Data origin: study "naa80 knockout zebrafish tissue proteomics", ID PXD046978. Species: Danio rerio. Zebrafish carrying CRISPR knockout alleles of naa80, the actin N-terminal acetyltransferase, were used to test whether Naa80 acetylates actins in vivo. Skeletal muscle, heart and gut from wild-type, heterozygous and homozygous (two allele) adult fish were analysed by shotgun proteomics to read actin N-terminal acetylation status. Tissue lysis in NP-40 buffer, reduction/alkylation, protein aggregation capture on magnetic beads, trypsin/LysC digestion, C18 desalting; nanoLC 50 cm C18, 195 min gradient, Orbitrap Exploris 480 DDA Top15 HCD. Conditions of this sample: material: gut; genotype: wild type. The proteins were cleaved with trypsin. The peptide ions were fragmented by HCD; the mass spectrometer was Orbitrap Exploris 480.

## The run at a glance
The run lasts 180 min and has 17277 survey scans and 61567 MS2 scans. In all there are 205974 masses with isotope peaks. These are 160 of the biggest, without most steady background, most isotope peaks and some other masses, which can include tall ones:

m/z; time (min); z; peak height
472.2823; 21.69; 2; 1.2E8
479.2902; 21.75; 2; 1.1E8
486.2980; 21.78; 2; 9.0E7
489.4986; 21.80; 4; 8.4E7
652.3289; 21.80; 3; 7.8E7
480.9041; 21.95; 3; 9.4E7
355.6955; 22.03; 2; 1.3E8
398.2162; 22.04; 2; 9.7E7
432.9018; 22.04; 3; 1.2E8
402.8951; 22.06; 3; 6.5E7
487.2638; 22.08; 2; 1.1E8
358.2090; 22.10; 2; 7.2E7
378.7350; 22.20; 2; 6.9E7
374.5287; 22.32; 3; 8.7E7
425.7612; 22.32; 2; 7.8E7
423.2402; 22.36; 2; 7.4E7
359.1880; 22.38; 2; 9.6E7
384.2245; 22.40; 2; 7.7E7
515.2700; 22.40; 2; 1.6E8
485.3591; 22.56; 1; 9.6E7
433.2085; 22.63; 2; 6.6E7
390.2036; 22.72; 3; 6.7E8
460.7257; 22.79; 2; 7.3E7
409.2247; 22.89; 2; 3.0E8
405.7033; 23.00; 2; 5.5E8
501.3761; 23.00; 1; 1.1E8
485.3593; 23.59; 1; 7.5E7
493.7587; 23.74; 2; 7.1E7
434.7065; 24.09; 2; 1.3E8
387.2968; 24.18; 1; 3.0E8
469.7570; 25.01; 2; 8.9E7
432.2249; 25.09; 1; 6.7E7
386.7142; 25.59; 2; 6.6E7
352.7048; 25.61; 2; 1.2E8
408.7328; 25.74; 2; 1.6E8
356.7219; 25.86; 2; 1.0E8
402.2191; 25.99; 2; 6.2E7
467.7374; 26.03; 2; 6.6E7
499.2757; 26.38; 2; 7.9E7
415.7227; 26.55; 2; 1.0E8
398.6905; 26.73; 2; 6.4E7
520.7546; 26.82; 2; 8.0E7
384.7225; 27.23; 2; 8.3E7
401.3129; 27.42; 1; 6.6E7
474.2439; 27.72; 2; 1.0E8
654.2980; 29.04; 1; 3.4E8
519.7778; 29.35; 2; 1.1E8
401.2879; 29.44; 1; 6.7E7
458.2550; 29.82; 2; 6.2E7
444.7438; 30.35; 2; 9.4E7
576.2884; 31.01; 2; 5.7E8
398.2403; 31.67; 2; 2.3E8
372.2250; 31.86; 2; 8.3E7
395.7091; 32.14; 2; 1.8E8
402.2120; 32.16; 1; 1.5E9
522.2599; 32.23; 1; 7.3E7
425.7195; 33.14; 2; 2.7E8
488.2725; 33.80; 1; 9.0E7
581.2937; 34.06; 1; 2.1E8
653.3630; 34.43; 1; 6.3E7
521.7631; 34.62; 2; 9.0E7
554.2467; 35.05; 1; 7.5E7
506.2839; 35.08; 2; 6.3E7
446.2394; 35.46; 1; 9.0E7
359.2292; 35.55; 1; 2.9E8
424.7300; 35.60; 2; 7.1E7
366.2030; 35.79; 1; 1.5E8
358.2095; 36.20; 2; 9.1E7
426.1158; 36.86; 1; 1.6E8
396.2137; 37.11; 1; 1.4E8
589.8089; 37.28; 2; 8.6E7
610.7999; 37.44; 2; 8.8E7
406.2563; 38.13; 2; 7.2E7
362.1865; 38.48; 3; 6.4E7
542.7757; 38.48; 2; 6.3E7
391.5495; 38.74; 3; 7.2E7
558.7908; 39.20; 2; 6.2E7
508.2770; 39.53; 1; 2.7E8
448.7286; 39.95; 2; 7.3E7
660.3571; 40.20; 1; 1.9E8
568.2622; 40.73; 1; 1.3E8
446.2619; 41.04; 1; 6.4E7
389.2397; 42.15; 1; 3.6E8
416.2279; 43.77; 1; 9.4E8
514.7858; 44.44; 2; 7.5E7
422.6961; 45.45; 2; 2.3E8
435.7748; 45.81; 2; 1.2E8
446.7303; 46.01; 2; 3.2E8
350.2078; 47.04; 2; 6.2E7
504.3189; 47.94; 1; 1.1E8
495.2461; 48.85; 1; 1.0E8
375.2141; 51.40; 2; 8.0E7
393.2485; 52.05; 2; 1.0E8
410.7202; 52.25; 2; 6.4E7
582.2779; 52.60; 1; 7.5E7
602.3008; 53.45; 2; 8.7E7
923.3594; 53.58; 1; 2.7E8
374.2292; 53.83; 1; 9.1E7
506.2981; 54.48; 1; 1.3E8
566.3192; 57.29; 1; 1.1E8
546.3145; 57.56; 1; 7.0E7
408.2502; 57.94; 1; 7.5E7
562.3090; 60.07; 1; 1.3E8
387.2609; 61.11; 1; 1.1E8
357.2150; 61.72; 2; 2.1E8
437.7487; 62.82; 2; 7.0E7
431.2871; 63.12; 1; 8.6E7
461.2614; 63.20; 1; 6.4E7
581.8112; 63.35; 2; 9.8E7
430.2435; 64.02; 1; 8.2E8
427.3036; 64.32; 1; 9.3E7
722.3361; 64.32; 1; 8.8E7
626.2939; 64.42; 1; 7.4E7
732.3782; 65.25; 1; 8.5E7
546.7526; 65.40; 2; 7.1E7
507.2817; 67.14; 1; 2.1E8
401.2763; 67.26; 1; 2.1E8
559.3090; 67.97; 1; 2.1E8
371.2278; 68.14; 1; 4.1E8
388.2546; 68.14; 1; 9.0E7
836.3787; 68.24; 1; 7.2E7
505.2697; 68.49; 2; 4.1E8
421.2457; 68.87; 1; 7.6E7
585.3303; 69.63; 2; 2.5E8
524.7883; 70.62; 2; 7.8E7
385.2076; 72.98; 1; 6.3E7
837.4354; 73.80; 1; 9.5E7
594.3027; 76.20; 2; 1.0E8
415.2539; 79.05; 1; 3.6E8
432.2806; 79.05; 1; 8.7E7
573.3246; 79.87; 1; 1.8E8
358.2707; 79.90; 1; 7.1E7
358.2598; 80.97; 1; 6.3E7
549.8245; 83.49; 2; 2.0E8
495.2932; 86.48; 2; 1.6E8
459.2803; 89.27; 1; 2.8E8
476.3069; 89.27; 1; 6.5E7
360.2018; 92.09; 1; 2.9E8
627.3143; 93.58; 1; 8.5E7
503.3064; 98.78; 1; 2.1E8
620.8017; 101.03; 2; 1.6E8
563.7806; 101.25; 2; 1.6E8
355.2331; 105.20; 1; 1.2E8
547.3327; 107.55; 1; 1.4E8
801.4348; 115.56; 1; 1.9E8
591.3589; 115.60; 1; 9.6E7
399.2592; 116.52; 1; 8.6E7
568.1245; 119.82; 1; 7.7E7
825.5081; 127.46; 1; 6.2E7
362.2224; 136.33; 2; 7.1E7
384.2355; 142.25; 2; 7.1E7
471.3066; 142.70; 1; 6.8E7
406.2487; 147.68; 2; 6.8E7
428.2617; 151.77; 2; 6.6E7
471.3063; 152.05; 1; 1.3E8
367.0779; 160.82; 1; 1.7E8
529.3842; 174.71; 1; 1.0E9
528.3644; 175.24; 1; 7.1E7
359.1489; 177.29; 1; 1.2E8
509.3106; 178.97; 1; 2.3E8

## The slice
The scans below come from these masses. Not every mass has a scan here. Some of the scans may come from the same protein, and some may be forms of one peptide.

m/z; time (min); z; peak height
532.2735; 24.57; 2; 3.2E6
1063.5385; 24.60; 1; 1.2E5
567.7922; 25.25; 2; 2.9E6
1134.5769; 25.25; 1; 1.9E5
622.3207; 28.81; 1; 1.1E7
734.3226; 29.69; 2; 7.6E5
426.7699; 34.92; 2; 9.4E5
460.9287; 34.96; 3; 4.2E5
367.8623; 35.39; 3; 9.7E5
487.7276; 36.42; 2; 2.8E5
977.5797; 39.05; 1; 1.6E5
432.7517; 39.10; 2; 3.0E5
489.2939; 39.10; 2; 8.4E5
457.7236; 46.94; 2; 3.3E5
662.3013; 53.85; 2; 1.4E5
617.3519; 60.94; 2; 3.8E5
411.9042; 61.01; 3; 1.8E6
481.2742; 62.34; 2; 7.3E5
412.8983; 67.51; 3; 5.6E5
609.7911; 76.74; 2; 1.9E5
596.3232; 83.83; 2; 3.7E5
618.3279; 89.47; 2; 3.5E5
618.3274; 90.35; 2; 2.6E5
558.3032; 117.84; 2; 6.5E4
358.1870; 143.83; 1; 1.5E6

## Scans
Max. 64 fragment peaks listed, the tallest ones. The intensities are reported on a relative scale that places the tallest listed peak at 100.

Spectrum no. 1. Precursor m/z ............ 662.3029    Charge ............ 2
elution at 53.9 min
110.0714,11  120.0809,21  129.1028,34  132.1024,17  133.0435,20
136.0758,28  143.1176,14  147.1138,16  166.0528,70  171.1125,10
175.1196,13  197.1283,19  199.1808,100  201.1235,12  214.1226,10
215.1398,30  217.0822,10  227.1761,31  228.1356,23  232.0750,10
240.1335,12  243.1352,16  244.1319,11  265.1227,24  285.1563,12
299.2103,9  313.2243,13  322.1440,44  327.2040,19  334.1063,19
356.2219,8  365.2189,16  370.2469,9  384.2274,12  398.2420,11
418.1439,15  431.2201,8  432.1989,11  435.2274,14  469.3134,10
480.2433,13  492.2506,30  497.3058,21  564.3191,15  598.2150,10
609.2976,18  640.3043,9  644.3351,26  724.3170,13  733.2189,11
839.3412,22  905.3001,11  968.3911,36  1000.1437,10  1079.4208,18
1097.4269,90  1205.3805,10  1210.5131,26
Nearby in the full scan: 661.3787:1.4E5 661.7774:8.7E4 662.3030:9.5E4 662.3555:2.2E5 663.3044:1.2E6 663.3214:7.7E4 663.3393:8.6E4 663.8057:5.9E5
Labelled peaks: 147.1138 -> y1, 365.2189 -> y3, 480.2433 -> y4, 609.2976 -> y5, 724.3170 -> y6, 839.3412 -> y7, 968.3911 -> y8, 1097.4269 -> y9, 1210.5131 -> y10, 227.1761 -> b2, 356.2219 -> b3, 129.1028 -> y1-H2O, 1079.4208 -> y9-H2O, 199.1808 -> a2, 120.0809 -> imm. F
Interpretation: IIEEDDEDAFK, probability 99%

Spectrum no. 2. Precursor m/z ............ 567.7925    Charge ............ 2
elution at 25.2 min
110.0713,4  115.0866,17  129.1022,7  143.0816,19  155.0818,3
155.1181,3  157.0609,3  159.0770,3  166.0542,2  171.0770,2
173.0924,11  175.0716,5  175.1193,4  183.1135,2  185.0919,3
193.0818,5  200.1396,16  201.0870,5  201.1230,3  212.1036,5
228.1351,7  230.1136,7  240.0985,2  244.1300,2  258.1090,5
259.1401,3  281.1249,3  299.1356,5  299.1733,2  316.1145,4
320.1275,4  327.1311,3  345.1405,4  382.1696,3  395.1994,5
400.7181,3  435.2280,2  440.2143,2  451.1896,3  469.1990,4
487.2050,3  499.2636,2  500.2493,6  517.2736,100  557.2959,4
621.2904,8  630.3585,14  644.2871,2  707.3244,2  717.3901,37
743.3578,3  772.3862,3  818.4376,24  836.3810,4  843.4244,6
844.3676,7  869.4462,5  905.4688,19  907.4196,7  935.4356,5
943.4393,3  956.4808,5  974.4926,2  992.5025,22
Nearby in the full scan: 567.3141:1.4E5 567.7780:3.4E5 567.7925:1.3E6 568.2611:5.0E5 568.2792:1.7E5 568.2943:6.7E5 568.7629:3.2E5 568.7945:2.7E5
Labelled peaks: 175.1193 -> y1, 517.2736 -> y5, 630.3585 -> y6, 717.3901 -> y7, 818.4376 -> y8, 905.4688 -> y9, 992.5025 -> y10, 143.0816 -> b2, 230.1136 -> b3, 259.1401 -> y2-NH3, 499.2636 -> y5-H2O, 500.2493 -> y5-NH3, 400.7181 -> y8-H2O^2, 974.4926 -> y10-H2O, 212.1036 -> b3-H2O, 299.1356 -> b4-H2O, 115.0866 -> a2, 157.0609 -> internal SS-H2O, 159.0770 -> internal AS, 175.0716 -> internal SS, 183.1135 -> internal SI-H2O, 185.0919 -> internal PS, 201.1230 -> internal SI
Interpretation: AASSTSIPSGTR, probability 99%

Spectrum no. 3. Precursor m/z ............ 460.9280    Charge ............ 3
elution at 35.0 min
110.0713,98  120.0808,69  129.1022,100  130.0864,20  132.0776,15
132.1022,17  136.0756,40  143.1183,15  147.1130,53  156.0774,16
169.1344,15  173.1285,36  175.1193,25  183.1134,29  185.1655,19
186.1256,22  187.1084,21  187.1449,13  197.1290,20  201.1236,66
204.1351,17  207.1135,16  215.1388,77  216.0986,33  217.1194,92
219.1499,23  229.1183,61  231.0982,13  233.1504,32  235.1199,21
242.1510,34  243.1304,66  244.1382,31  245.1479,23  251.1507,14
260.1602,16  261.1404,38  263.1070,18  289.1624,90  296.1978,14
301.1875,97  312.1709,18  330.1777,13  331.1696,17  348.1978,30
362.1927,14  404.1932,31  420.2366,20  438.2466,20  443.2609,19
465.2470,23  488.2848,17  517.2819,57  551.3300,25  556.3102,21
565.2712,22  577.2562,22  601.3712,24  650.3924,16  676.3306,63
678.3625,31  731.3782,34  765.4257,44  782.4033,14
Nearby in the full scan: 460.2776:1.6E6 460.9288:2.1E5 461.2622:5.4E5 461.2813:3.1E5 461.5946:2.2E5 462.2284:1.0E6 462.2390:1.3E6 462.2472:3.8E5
Labelled peaks: 147.1130 -> y1, 204.1351 -> y2, 301.1875 -> y3, 438.2466 -> y4, 551.3300 -> y5, 650.3924 -> y6, 765.4257 -> y7, 404.1932 -> b3, 517.2819 -> b4, 731.3782 -> b6, 129.1022 -> y1-H2O, 130.0864 -> y1-NH3, 186.1256 -> y2-H2O, 187.1084 -> y2-NH3, 420.2366 -> y4-H2O, 120.0808 -> b2-H2O^2, 465.2470 -> internal DVLH, 110.0713 -> imm. H
Interpretation: KQM(+15.99)IVDVLHPGK, probability 99%

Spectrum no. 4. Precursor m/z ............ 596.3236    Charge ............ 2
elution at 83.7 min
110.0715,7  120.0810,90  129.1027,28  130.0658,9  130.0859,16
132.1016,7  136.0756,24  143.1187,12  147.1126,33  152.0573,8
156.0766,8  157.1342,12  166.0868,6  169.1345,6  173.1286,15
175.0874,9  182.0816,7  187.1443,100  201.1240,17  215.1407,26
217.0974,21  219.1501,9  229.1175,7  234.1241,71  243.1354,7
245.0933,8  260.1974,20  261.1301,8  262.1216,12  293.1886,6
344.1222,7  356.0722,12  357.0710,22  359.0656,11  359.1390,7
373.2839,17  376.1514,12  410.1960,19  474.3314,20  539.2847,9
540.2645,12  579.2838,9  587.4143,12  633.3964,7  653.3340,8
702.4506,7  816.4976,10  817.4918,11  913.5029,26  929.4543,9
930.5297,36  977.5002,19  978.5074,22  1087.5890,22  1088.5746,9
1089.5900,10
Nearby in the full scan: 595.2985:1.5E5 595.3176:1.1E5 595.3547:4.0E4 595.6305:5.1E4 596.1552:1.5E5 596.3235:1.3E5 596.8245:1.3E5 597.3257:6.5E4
Labelled peaks: 147.1126 -> y1, 260.1974 -> y2, 373.2839 -> y3, 474.3314 -> y4, 587.4143 -> y5, 702.4506 -> y6, 816.4976 -> y7, 930.5297 -> y8, 262.1216 -> b2, 129.1027 -> y1-H2O, 130.0859 -> y1-NH3, 913.5029 -> y8-NH3, 245.0933 -> b2-NH3, 359.1390 -> b3-NH3, 234.1241 -> a2, 344.1222 -> internal NND, 120.0810 -> imm. F
Interpretation: NFNNDITLLK, probability 99%

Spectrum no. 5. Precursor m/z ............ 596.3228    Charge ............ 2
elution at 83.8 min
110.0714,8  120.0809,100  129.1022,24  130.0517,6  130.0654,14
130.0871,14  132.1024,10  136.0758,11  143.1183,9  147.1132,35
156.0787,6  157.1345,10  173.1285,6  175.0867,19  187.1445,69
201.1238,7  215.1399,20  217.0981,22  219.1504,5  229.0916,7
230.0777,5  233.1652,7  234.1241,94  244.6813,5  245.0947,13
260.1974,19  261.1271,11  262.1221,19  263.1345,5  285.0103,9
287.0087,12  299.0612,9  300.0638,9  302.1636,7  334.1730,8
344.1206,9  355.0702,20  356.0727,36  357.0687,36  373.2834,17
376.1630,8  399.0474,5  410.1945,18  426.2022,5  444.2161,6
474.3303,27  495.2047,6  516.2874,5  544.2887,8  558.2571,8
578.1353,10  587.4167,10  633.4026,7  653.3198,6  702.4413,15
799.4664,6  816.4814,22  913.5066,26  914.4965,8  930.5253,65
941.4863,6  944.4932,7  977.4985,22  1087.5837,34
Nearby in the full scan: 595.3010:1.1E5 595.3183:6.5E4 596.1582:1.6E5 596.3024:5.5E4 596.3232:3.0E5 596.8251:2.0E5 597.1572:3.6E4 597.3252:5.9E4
The same precursor as scan 4 and at about the same time. Recurring here: scan 4's y1, y2, y3, y4, y5, y6, y7 and y8.
Labelled peaks: 147.1132 -> y1, 260.1974 -> y2, 373.2834 -> y3, 474.3303 -> y4, 587.4167 -> y5, 702.4413 -> y6, 816.4814 -> y7, 930.5253 -> y8, 262.1221 -> b2, 376.1630 -> b3, 129.1022 -> y1-H2O, 130.0871 -> y1-NH3, 799.4664 -> y7-NH3, 913.5066 -> y8-NH3, 245.0947 -> b2-NH3, 234.1241 -> a2, 187.1445 -> internal IT-CO, 215.1399 -> internal IT, 229.0916 -> internal NN, 230.0777 -> internal ND, 344.1206 -> internal NND, 120.0809 -> imm. F
Interpretation: NFNNDITLLK, probability 99%

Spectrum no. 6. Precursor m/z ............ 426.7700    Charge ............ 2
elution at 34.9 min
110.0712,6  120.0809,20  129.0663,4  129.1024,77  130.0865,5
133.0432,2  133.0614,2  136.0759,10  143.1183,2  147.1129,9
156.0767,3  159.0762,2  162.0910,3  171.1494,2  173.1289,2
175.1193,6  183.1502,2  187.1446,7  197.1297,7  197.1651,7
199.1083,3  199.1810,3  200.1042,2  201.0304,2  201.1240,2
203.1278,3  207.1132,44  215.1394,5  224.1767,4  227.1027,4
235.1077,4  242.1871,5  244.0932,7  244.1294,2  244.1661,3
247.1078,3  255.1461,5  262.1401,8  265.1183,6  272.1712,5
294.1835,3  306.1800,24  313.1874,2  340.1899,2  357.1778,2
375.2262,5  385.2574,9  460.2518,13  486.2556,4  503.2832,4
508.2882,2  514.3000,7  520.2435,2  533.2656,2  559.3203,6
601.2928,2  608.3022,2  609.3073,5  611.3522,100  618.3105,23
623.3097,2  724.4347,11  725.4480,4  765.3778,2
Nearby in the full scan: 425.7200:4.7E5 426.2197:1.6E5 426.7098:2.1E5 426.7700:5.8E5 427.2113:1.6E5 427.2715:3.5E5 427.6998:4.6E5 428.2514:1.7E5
Labelled peaks: 175.1193 -> y1, 272.1712 -> y2, 385.2574 -> y3, 514.3000 -> y4, 611.3522 -> y5, 306.1800 -> y5^2, 724.4347 -> y6, 242.1871 -> b2, 255.1461 -> y2-NH3, 224.1767 -> b2-H2O, 340.1899 -> internal LPE
Interpretation: KLPEIPR, probability 95%

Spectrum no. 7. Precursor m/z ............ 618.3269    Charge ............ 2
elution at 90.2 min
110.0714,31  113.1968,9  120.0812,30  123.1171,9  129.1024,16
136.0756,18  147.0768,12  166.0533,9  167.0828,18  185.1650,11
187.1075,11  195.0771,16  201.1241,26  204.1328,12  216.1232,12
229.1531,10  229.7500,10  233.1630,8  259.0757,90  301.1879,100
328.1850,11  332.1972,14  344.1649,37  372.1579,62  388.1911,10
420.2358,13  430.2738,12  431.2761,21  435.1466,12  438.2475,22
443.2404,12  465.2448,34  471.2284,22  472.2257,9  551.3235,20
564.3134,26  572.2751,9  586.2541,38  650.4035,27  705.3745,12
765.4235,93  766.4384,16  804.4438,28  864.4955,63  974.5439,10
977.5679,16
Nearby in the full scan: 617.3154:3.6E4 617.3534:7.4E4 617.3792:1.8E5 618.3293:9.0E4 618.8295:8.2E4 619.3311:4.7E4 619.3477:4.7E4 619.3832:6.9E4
Relative to scan 3, the neutral mass is about 145.12 Da lighter. Recurring here: that scan's y2, y3, y4, y5, y6 and y7. Moved by the same mass: scan 3's b3 to 259.0757 (b2 here), b4 to 372.1579 (b3 here), b6 to 586.2541 (b5 here).
Labelled peaks: 204.1328 -> y2, 301.1879 -> y3, 438.2475 -> y4, 551.3235 -> y5, 650.4035 -> y6, 765.4235 -> y7, 864.4955 -> y8, 977.5679 -> y9, 259.0757 -> b2, 372.1579 -> b3, 471.2284 -> b4, 586.2541 -> b5, 129.1024 -> y1-H2O, 187.1075 -> y2-NH3, 420.2358 -> y4-H2O, 195.0771 -> b2-CH4SO, 344.1649 -> a3, 328.1850 -> internal IVD, 465.2448 -> internal DVLH, 110.0714 -> imm. H
Interpretation: (-17.03)-QM(+15.99)IVDVLHPGK, probability 99%

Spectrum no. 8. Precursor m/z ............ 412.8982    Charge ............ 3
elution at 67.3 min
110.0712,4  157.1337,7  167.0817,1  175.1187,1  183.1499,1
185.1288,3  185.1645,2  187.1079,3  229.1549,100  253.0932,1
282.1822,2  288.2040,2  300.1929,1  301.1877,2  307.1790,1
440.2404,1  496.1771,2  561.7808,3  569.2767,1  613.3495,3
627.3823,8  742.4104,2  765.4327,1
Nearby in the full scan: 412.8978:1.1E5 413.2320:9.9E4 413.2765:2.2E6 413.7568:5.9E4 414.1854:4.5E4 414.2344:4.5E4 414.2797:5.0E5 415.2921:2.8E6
Labelled peaks: 301.1877 -> y3, 765.4327 -> y7, 187.1079 -> y2-NH3, 569.2767 -> b5-H2O, 110.0712 -> imm. H
Interpretation: QMIVDVLHPGK, probability 60%

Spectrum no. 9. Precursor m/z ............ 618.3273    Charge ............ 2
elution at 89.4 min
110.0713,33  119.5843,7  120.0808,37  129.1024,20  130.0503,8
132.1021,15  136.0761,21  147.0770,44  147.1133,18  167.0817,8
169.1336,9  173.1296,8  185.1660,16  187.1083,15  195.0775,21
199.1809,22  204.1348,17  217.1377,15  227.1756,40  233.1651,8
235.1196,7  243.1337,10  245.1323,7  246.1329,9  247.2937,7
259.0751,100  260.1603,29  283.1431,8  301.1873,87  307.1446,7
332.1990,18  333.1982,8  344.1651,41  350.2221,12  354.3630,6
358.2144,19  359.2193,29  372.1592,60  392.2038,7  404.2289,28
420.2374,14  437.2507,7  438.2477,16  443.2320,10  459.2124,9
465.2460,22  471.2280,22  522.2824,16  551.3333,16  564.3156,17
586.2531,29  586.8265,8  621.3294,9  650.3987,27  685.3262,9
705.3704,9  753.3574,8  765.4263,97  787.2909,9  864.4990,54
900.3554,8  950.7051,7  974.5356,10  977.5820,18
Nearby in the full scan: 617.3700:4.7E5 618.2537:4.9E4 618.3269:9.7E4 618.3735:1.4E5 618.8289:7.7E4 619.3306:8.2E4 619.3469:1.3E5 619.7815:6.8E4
The same precursor as scan 7. Shared peaks include that scan's y2, y3, y4, y5, y6, y7, y8 and y9.
Labelled peaks: 147.1133 -> y1, 204.1348 -> y2, 301.1873 -> y3, 438.2477 -> y4, 551.3333 -> y5, 650.3987 -> y6, 765.4263 -> y7, 864.4990 -> y8, 977.5820 -> y9, 259.0751 -> b2, 372.1592 -> b3, 471.2280 -> b4, 586.2531 -> b5, 685.3262 -> b6, 129.1024 -> y1-H2O, 187.1083 -> y2-NH3, 420.2374 -> y4-H2O, 195.0775 -> b2-CH4SO, 621.3294 -> b6-CH4SO, 344.1651 -> a3, 443.2320 -> a4, 235.1196 -> internal HP, 350.2221 -> internal VLH, 465.2460 -> internal DVLH, 110.0713 -> imm. H
Interpretation: (-17.03)-QM(+15.99)IVDVLHPGK, probability 99%

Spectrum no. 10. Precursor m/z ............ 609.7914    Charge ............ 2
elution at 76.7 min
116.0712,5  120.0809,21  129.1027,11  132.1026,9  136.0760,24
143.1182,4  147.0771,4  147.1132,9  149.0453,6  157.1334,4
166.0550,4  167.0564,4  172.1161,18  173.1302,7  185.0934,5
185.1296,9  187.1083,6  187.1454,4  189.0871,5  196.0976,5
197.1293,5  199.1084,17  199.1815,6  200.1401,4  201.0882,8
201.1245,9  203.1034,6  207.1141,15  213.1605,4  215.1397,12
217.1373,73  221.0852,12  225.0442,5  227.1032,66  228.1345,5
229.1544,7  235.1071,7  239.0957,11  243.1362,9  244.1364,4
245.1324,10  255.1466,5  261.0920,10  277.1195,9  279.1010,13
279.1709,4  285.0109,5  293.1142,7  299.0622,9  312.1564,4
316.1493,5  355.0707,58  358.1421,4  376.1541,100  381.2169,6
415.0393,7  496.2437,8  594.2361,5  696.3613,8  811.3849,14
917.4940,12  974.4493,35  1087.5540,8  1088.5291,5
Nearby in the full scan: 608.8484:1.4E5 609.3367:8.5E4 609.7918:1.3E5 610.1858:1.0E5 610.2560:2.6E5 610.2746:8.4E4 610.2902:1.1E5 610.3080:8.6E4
Labelled peaks: 147.1132 -> y1, 381.2169 -> y3, 496.2437 -> y4, 696.3613 -> y6, 811.3849 -> y7, 974.4493 -> y8, 245.1324 -> b2, 129.1027 -> y1-H2O, 200.1401 -> y2-H2O, 201.1245 -> y2-NH3, 217.1373 -> a2, 316.1493 -> internal DSL, 136.0760 -> imm. Y
Interpretation: MIYDSLDYAK, probability 99%

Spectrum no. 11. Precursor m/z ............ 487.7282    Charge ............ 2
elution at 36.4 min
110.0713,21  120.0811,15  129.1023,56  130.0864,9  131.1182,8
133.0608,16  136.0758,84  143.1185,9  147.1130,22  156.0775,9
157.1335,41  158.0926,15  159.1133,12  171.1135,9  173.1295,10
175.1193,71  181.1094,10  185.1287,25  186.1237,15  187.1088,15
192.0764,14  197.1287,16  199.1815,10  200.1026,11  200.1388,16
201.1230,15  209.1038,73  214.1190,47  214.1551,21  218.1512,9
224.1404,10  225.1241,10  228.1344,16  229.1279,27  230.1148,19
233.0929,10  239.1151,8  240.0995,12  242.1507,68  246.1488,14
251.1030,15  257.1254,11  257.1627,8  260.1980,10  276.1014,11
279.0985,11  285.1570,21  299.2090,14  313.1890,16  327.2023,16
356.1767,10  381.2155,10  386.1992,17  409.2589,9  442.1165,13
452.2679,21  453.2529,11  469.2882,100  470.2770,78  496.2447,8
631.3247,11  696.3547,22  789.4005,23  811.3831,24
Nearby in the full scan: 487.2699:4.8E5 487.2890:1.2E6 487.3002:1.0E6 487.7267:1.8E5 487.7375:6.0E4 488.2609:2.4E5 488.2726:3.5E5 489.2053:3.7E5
Relative to scan 10, the neutral mass is about 244.13 Da lighter. Recurring here: scan 10's y1, y3, y4, y6 and y7.
Labelled peaks: 147.1130 -> y1, 218.1512 -> y2, 381.2155 -> y3, 496.2447 -> y4, 696.3547 -> y6, 811.3831 -> y7, 279.0985 -> b2, 129.1023 -> y1-H2O, 130.0864 -> y1-NH3, 200.1388 -> y2-H2O, 201.1230 -> y2-NH3, 251.1030 -> a2, 136.0758 -> imm. Y
Interpretation: YDSLDYAK, probability 90%

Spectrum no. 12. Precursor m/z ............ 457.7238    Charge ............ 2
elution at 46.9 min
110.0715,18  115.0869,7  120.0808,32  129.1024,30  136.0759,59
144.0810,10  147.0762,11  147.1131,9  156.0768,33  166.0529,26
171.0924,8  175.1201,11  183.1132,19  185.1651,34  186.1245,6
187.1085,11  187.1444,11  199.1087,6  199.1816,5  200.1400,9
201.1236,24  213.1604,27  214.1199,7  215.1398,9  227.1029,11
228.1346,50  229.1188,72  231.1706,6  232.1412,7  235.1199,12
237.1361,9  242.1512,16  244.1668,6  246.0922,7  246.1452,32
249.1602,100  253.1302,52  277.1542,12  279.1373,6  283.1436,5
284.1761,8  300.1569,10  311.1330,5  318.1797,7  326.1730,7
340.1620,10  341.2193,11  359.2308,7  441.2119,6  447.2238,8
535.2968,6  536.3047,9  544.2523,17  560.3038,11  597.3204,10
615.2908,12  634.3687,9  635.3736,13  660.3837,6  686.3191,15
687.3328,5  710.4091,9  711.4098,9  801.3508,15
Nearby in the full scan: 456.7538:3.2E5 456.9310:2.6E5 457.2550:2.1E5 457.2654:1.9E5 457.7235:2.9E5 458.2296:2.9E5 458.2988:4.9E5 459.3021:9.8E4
Labelled peaks: 156.0768 -> y1, 253.1302 -> y2, 340.1620 -> y3, 544.2523 -> y5, 615.2908 -> y6, 801.3508 -> y8, 229.1188 -> b2, 300.1569 -> b3, 235.1199 -> y2-H2O, 201.1236 -> a2, 110.0715 -> imm. H, 120.0808 -> imm. F
Interpretation: IDAAGFSPH, probability 99%

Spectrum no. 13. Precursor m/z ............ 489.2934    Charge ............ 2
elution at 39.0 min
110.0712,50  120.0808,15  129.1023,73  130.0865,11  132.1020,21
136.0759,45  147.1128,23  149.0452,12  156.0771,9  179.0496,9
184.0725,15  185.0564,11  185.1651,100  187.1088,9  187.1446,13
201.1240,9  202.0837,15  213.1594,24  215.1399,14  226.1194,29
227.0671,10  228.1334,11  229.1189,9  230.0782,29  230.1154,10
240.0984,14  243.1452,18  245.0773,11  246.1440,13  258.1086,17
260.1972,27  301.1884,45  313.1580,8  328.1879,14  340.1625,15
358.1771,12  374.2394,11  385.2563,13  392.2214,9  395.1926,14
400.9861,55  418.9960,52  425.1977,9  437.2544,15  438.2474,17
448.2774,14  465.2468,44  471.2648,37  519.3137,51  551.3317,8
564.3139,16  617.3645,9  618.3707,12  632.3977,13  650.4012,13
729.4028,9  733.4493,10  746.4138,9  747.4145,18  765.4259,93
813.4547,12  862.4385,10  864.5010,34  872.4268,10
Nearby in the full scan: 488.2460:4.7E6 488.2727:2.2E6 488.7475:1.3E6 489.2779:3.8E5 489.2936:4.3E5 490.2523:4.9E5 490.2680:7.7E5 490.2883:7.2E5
Relative to scan 3, this peptide measures about 403.19 Da lighter. The peaks in common include that scan's y1, y3, y4, y5, y6 and y7. Shifted by that mass: that scan's b6 to 328.1879 (b3 here).
Labelled peaks: 147.1128 -> y1, 301.1884 -> y3, 438.2474 -> y4, 551.3317 -> y5, 650.4012 -> y6, 765.4259 -> y7, 864.5010 -> y8, 213.1594 -> b2, 328.1879 -> b3, 129.1023 -> y1-H2O, 130.0865 -> y1-NH3, 187.1088 -> y2-NH3, 747.4145 -> y7-H2O, 185.1651 -> a2, 465.2468 -> internal DVLH, 110.0712 -> imm. H
Interpretation: IVDVLHPGK, probability 99%

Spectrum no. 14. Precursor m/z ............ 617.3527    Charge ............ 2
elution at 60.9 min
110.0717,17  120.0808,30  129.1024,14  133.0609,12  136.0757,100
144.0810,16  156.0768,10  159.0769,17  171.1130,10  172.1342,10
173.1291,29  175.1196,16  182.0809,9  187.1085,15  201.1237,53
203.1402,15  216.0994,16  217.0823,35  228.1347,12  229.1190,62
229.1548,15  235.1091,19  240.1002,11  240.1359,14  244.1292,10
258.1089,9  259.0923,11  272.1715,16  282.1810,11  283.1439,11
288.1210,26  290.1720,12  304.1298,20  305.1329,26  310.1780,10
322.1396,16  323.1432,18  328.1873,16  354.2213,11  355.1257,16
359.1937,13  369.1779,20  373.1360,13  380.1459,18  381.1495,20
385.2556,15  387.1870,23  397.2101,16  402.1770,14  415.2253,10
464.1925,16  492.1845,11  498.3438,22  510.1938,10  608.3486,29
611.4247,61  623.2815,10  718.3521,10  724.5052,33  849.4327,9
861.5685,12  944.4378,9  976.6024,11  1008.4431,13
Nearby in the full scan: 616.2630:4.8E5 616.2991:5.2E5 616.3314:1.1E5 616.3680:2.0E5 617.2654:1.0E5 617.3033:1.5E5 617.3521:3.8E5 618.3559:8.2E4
Labelled peaks: 175.1196 -> y1, 272.1715 -> y2, 385.2556 -> y3, 498.3438 -> y4, 611.4247 -> y5, 724.5052 -> y6, 861.5685 -> y7, 976.6024 -> y8, 258.1089 -> b2, 373.1360 -> b3, 510.1938 -> b4, 623.2815 -> b5, 240.1002 -> b2-H2O, 355.1257 -> b3-H2O, 492.1845 -> b4-H2O, 718.3521 -> b6-H2O, 608.3486 -> precursor-H2O^2, 381.1495 -> internal QDH, 110.0717 -> imm. H
Interpretation: EQDHILIIPR, probability 99%

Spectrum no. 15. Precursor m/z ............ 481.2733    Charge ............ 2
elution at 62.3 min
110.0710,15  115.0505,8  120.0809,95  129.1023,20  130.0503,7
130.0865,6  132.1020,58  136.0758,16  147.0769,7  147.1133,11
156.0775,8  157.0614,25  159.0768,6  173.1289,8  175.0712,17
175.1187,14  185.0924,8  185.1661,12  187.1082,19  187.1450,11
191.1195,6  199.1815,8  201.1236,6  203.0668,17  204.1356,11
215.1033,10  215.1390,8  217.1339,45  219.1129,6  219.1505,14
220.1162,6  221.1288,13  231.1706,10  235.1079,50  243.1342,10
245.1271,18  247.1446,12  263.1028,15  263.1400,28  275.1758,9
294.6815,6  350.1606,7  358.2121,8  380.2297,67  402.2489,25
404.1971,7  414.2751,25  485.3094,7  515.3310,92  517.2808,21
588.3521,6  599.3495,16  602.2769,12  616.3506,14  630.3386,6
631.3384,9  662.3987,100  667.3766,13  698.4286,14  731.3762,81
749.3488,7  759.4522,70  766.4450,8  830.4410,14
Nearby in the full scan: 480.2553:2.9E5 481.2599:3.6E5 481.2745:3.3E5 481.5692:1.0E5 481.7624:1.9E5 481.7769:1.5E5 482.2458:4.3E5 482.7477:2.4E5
Compared with scan 3, the neutral mass is about 419.23 Da lighter. Recurring here: that scan's b3, b4 and b6. Moved by the same mass: scan 3's y5 to 132.1020 (y1 here).
Labelled peaks: 132.1020 -> y1, 231.1706 -> y2, 404.1971 -> b3, 517.2808 -> b4, 616.3506 -> b5, 731.3762 -> b6, 830.4410 -> b7, 667.3766 -> b6-CH4SO, 766.4450 -> b7-CH4SO, 588.3521 -> a5
Interpretation: KQM(+15.99)IVDVL, probability 99%

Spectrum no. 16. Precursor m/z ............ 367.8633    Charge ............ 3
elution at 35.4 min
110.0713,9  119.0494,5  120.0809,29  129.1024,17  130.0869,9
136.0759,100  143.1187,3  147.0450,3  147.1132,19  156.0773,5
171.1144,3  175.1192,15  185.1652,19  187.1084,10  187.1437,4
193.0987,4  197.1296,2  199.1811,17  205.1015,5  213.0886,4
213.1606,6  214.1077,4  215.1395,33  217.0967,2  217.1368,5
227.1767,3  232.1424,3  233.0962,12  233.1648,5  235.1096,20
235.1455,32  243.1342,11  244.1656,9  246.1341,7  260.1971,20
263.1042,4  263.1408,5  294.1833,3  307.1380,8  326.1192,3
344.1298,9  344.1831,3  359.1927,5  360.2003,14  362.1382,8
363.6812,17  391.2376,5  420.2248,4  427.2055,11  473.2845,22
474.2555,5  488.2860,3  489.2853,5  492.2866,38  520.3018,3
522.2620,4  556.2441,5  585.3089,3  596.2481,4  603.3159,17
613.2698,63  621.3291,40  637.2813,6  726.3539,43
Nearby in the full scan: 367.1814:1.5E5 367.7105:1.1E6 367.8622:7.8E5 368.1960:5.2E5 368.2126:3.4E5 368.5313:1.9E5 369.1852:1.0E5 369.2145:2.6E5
Labelled peaks: 175.1192 -> y1, 427.2055 -> y3, 214.1077 -> y3^2, 556.2441 -> y4, 613.2698 -> y5, 307.1380 -> y5^2, 726.3539 -> y6, 363.6812 -> y6^2, 420.2248 -> y7^2, 263.1408 -> b2, 205.1015 -> y3-H2O^2, 596.2481 -> y5-NH3, 235.1455 -> a2, 110.0713 -> imm. H, 136.0759 -> imm. Y
Interpretation: YVILGEHDR, probability 99%

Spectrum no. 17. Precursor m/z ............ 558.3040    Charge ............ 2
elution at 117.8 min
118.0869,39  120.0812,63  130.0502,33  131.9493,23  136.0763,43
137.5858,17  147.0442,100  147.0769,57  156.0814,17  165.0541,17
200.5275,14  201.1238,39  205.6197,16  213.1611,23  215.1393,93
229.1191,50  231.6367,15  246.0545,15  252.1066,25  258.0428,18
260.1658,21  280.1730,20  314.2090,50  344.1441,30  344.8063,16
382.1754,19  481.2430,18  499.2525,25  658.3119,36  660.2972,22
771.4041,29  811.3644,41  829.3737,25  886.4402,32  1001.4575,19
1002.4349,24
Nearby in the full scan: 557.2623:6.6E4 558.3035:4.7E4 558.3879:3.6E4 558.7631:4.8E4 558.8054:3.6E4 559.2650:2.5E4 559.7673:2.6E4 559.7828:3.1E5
Labelled peaks: no ion series assigned
Interpretation: no confident match

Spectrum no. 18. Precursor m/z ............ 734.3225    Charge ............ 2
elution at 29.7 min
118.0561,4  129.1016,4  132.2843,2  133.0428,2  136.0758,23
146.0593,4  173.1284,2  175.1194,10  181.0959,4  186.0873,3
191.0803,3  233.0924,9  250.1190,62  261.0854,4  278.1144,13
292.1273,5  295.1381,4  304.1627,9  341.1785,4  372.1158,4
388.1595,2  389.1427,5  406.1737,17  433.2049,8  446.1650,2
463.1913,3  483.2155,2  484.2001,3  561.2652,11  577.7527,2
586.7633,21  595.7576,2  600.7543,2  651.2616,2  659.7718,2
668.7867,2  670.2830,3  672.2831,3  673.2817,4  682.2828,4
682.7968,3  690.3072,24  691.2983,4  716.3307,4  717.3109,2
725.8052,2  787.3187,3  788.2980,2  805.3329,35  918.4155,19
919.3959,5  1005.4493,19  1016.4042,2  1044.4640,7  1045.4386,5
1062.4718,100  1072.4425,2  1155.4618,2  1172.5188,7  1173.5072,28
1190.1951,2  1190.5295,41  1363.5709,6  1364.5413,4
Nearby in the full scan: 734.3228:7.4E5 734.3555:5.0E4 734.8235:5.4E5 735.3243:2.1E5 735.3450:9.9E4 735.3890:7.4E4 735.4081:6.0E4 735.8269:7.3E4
Labelled peaks: 175.1194 -> y1, 304.1627 -> y2, 433.2049 -> y3, 561.2652 -> y4, 690.3072 -> y5, 805.3329 -> y6, 918.4155 -> y7, 1005.4493 -> y8, 1062.4718 -> y9, 1190.5295 -> y10, 278.1144 -> b2, 406.1737 -> b3, 463.1913 -> b4, 673.2817 -> y5-NH3, 787.3187 -> y6-H2O, 1044.4640 -> y9-H2O, 1045.4386 -> y9-NH3, 1172.5188 -> y10-H2O, 1173.5072 -> y10-NH3, 586.7633 -> y10-H2O^2, 668.7867 -> y11-NH3^2, 261.0854 -> b2-NH3, 388.1595 -> b3-H2O, 389.1427 -> b3-NH3, 446.1650 -> b4-NH3, 250.1190 -> a2, 725.8052 -> precursor-NH3^2, 186.0873 -> internal QG, 292.1273 -> internal YQ, 136.0758 -> imm. Y
Interpretation: NYQGSLDEQEER, probability 99%

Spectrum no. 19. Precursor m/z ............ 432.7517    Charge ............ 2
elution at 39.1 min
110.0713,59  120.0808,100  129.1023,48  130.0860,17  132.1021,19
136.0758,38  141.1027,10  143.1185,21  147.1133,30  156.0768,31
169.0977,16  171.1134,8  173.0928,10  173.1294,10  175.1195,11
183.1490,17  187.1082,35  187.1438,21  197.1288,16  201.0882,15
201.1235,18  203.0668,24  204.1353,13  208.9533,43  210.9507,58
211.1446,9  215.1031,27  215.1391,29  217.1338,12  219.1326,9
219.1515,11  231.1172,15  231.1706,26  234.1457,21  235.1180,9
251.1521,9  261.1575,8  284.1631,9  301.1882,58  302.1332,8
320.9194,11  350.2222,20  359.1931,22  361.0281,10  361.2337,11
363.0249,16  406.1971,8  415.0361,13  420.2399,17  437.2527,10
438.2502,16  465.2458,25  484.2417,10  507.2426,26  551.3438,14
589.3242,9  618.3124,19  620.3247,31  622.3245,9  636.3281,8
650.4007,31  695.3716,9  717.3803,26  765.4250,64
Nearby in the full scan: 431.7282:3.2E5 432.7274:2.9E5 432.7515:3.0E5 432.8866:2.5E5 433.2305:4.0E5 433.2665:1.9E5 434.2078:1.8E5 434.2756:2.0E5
Against scan 13, the neutral mass is about 113.08 Da lighter. The two peak together, so the shorter may have broken off the longer in the ion source. Shared peaks include that scan's y1, y3, y4, y6 and y7. Moved by the same mass: that scan's b3 to 215.1031 (b2 here).
Labelled peaks: 147.1133 -> y1, 204.1353 -> y2, 301.1882 -> y3, 438.2502 -> y4, 650.4007 -> y6, 765.4250 -> y7, 215.1031 -> b2, 129.1023 -> y1-H2O, 130.0860 -> y1-NH3, 284.1631 -> y3-NH3, 420.2399 -> y4-H2O, 187.1082 -> a2, 350.2222 -> internal VLH, 465.2458 -> internal DVLH, 110.0713 -> imm. H
Interpretation: VDVLHPGK, probability 99%

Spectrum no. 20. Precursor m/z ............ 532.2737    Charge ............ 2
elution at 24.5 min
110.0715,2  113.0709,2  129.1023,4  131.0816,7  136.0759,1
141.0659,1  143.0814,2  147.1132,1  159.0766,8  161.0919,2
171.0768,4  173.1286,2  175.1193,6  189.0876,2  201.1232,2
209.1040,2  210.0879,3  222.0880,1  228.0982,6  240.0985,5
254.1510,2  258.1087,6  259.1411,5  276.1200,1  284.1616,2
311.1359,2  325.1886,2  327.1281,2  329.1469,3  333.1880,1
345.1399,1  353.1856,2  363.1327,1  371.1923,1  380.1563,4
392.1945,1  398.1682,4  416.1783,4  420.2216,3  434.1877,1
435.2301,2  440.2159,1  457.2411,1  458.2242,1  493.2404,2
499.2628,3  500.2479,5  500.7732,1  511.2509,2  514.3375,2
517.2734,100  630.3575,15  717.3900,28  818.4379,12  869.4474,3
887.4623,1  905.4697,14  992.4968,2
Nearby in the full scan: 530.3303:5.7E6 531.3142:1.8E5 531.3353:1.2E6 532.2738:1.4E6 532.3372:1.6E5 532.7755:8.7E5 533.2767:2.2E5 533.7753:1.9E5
Against scan 2, this peptide measures about 71.04 Da lighter. The peaks in common include that scan's y1, y5, y6, y7, y8, y9 and y10. Moved by the same mass: scan 2's b3 to 159.0766 (b2 here).
Labelled peaks: 175.1193 -> y1, 333.1880 -> y3, 420.2216 -> y4, 517.2734 -> y5, 259.1411 -> y5^2, 630.3575 -> y6, 717.3900 -> y7, 818.4379 -> y8, 905.4697 -> y9, 992.4968 -> y10, 159.0766 -> b2, 434.1877 -> b5, 499.2628 -> y5-H2O, 500.2479 -> y5-NH3, 887.4623 -> y9-H2O, 141.0659 -> b2-H2O, 228.0982 -> b3-H2O, 329.1469 -> b4-H2O, 416.1783 -> b5-H2O, 131.0816 -> a2, 161.0919 -> internal ST-CO, 171.0768 -> internal ST-H2O, 173.1286 -> internal SI-CO, 189.0876 -> internal ST, 201.1232 -> internal SI, 258.1087 -> internal SST-H2O, 276.1200 -> internal SST
Interpretation: ASSTSIPSGTR, probability 99%

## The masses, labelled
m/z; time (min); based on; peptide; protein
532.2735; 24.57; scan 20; ASSTSIPSGTR; ctrl
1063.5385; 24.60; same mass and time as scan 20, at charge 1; ASSTSIPSGTR; ctrl
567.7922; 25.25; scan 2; AASSTSIPSGTR; ctrl
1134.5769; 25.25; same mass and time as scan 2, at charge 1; AASSTSIPSGTR; ctrl
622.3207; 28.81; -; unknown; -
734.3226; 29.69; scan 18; NYQGSLDEQEER; add3a
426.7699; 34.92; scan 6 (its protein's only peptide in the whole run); KLPEIPR; hcls1 (rests on one peptide)
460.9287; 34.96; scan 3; KQM(+15.99)IVDVLHPGK; rps24
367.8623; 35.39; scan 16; YVILGEHDR; ctrl
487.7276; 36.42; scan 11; YDSLDYAK; rps24
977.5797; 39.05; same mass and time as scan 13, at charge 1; IVDVLHPGK; rps24
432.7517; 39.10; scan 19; VDVLHPGK; rps24
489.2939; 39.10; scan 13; IVDVLHPGK; rps24
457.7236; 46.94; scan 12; IDAAGFSPH; add3a
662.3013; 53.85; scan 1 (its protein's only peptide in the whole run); IIEEDDEDAFK; glyr1 (rests on one peptide)
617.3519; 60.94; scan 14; EQDHILIIPR; add3a
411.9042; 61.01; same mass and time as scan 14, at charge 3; EQDHILIIPR; add3a
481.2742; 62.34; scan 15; KQM(+15.99)IVDVL; rps24
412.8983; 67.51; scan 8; QMIVDVLHPGK (uncertain); rps24, if the peptide is right
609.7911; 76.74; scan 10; MIYDSLDYAK; rps24
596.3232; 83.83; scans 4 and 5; NFNNDITLLK; ctrl
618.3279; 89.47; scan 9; (-17.03)-QM(+15.99)IVDVLHPGK; rps24
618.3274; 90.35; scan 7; (-17.03)-QM(+15.99)IVDVLHPGK; rps24
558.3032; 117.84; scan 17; unknown; -
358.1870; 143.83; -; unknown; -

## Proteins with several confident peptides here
- Scans 2, 4, 5, 16 and 20: 4 peptides of chymotrypsin (ctrl, Q66HW9). These scans cover residues 82-90, 115-124 and 141-152 of its 261 residues.
- Scans 3, 7, 9, 10, 11, 13, 15 and 19: 7 peptides of 40S ribosomal protein S24 (rps24, B7ZD34). These scans cover residues 21-32 and 74-83 of its 132 residues. Scan 8 may belong here too.
- Scans 12, 14 and 18: 3 peptides of Adducin 3 (gamma) a (add3a, A0A2R8Q5P5). These scans cover residues 168-177, 208-216 and 264-275 of its 678 residues.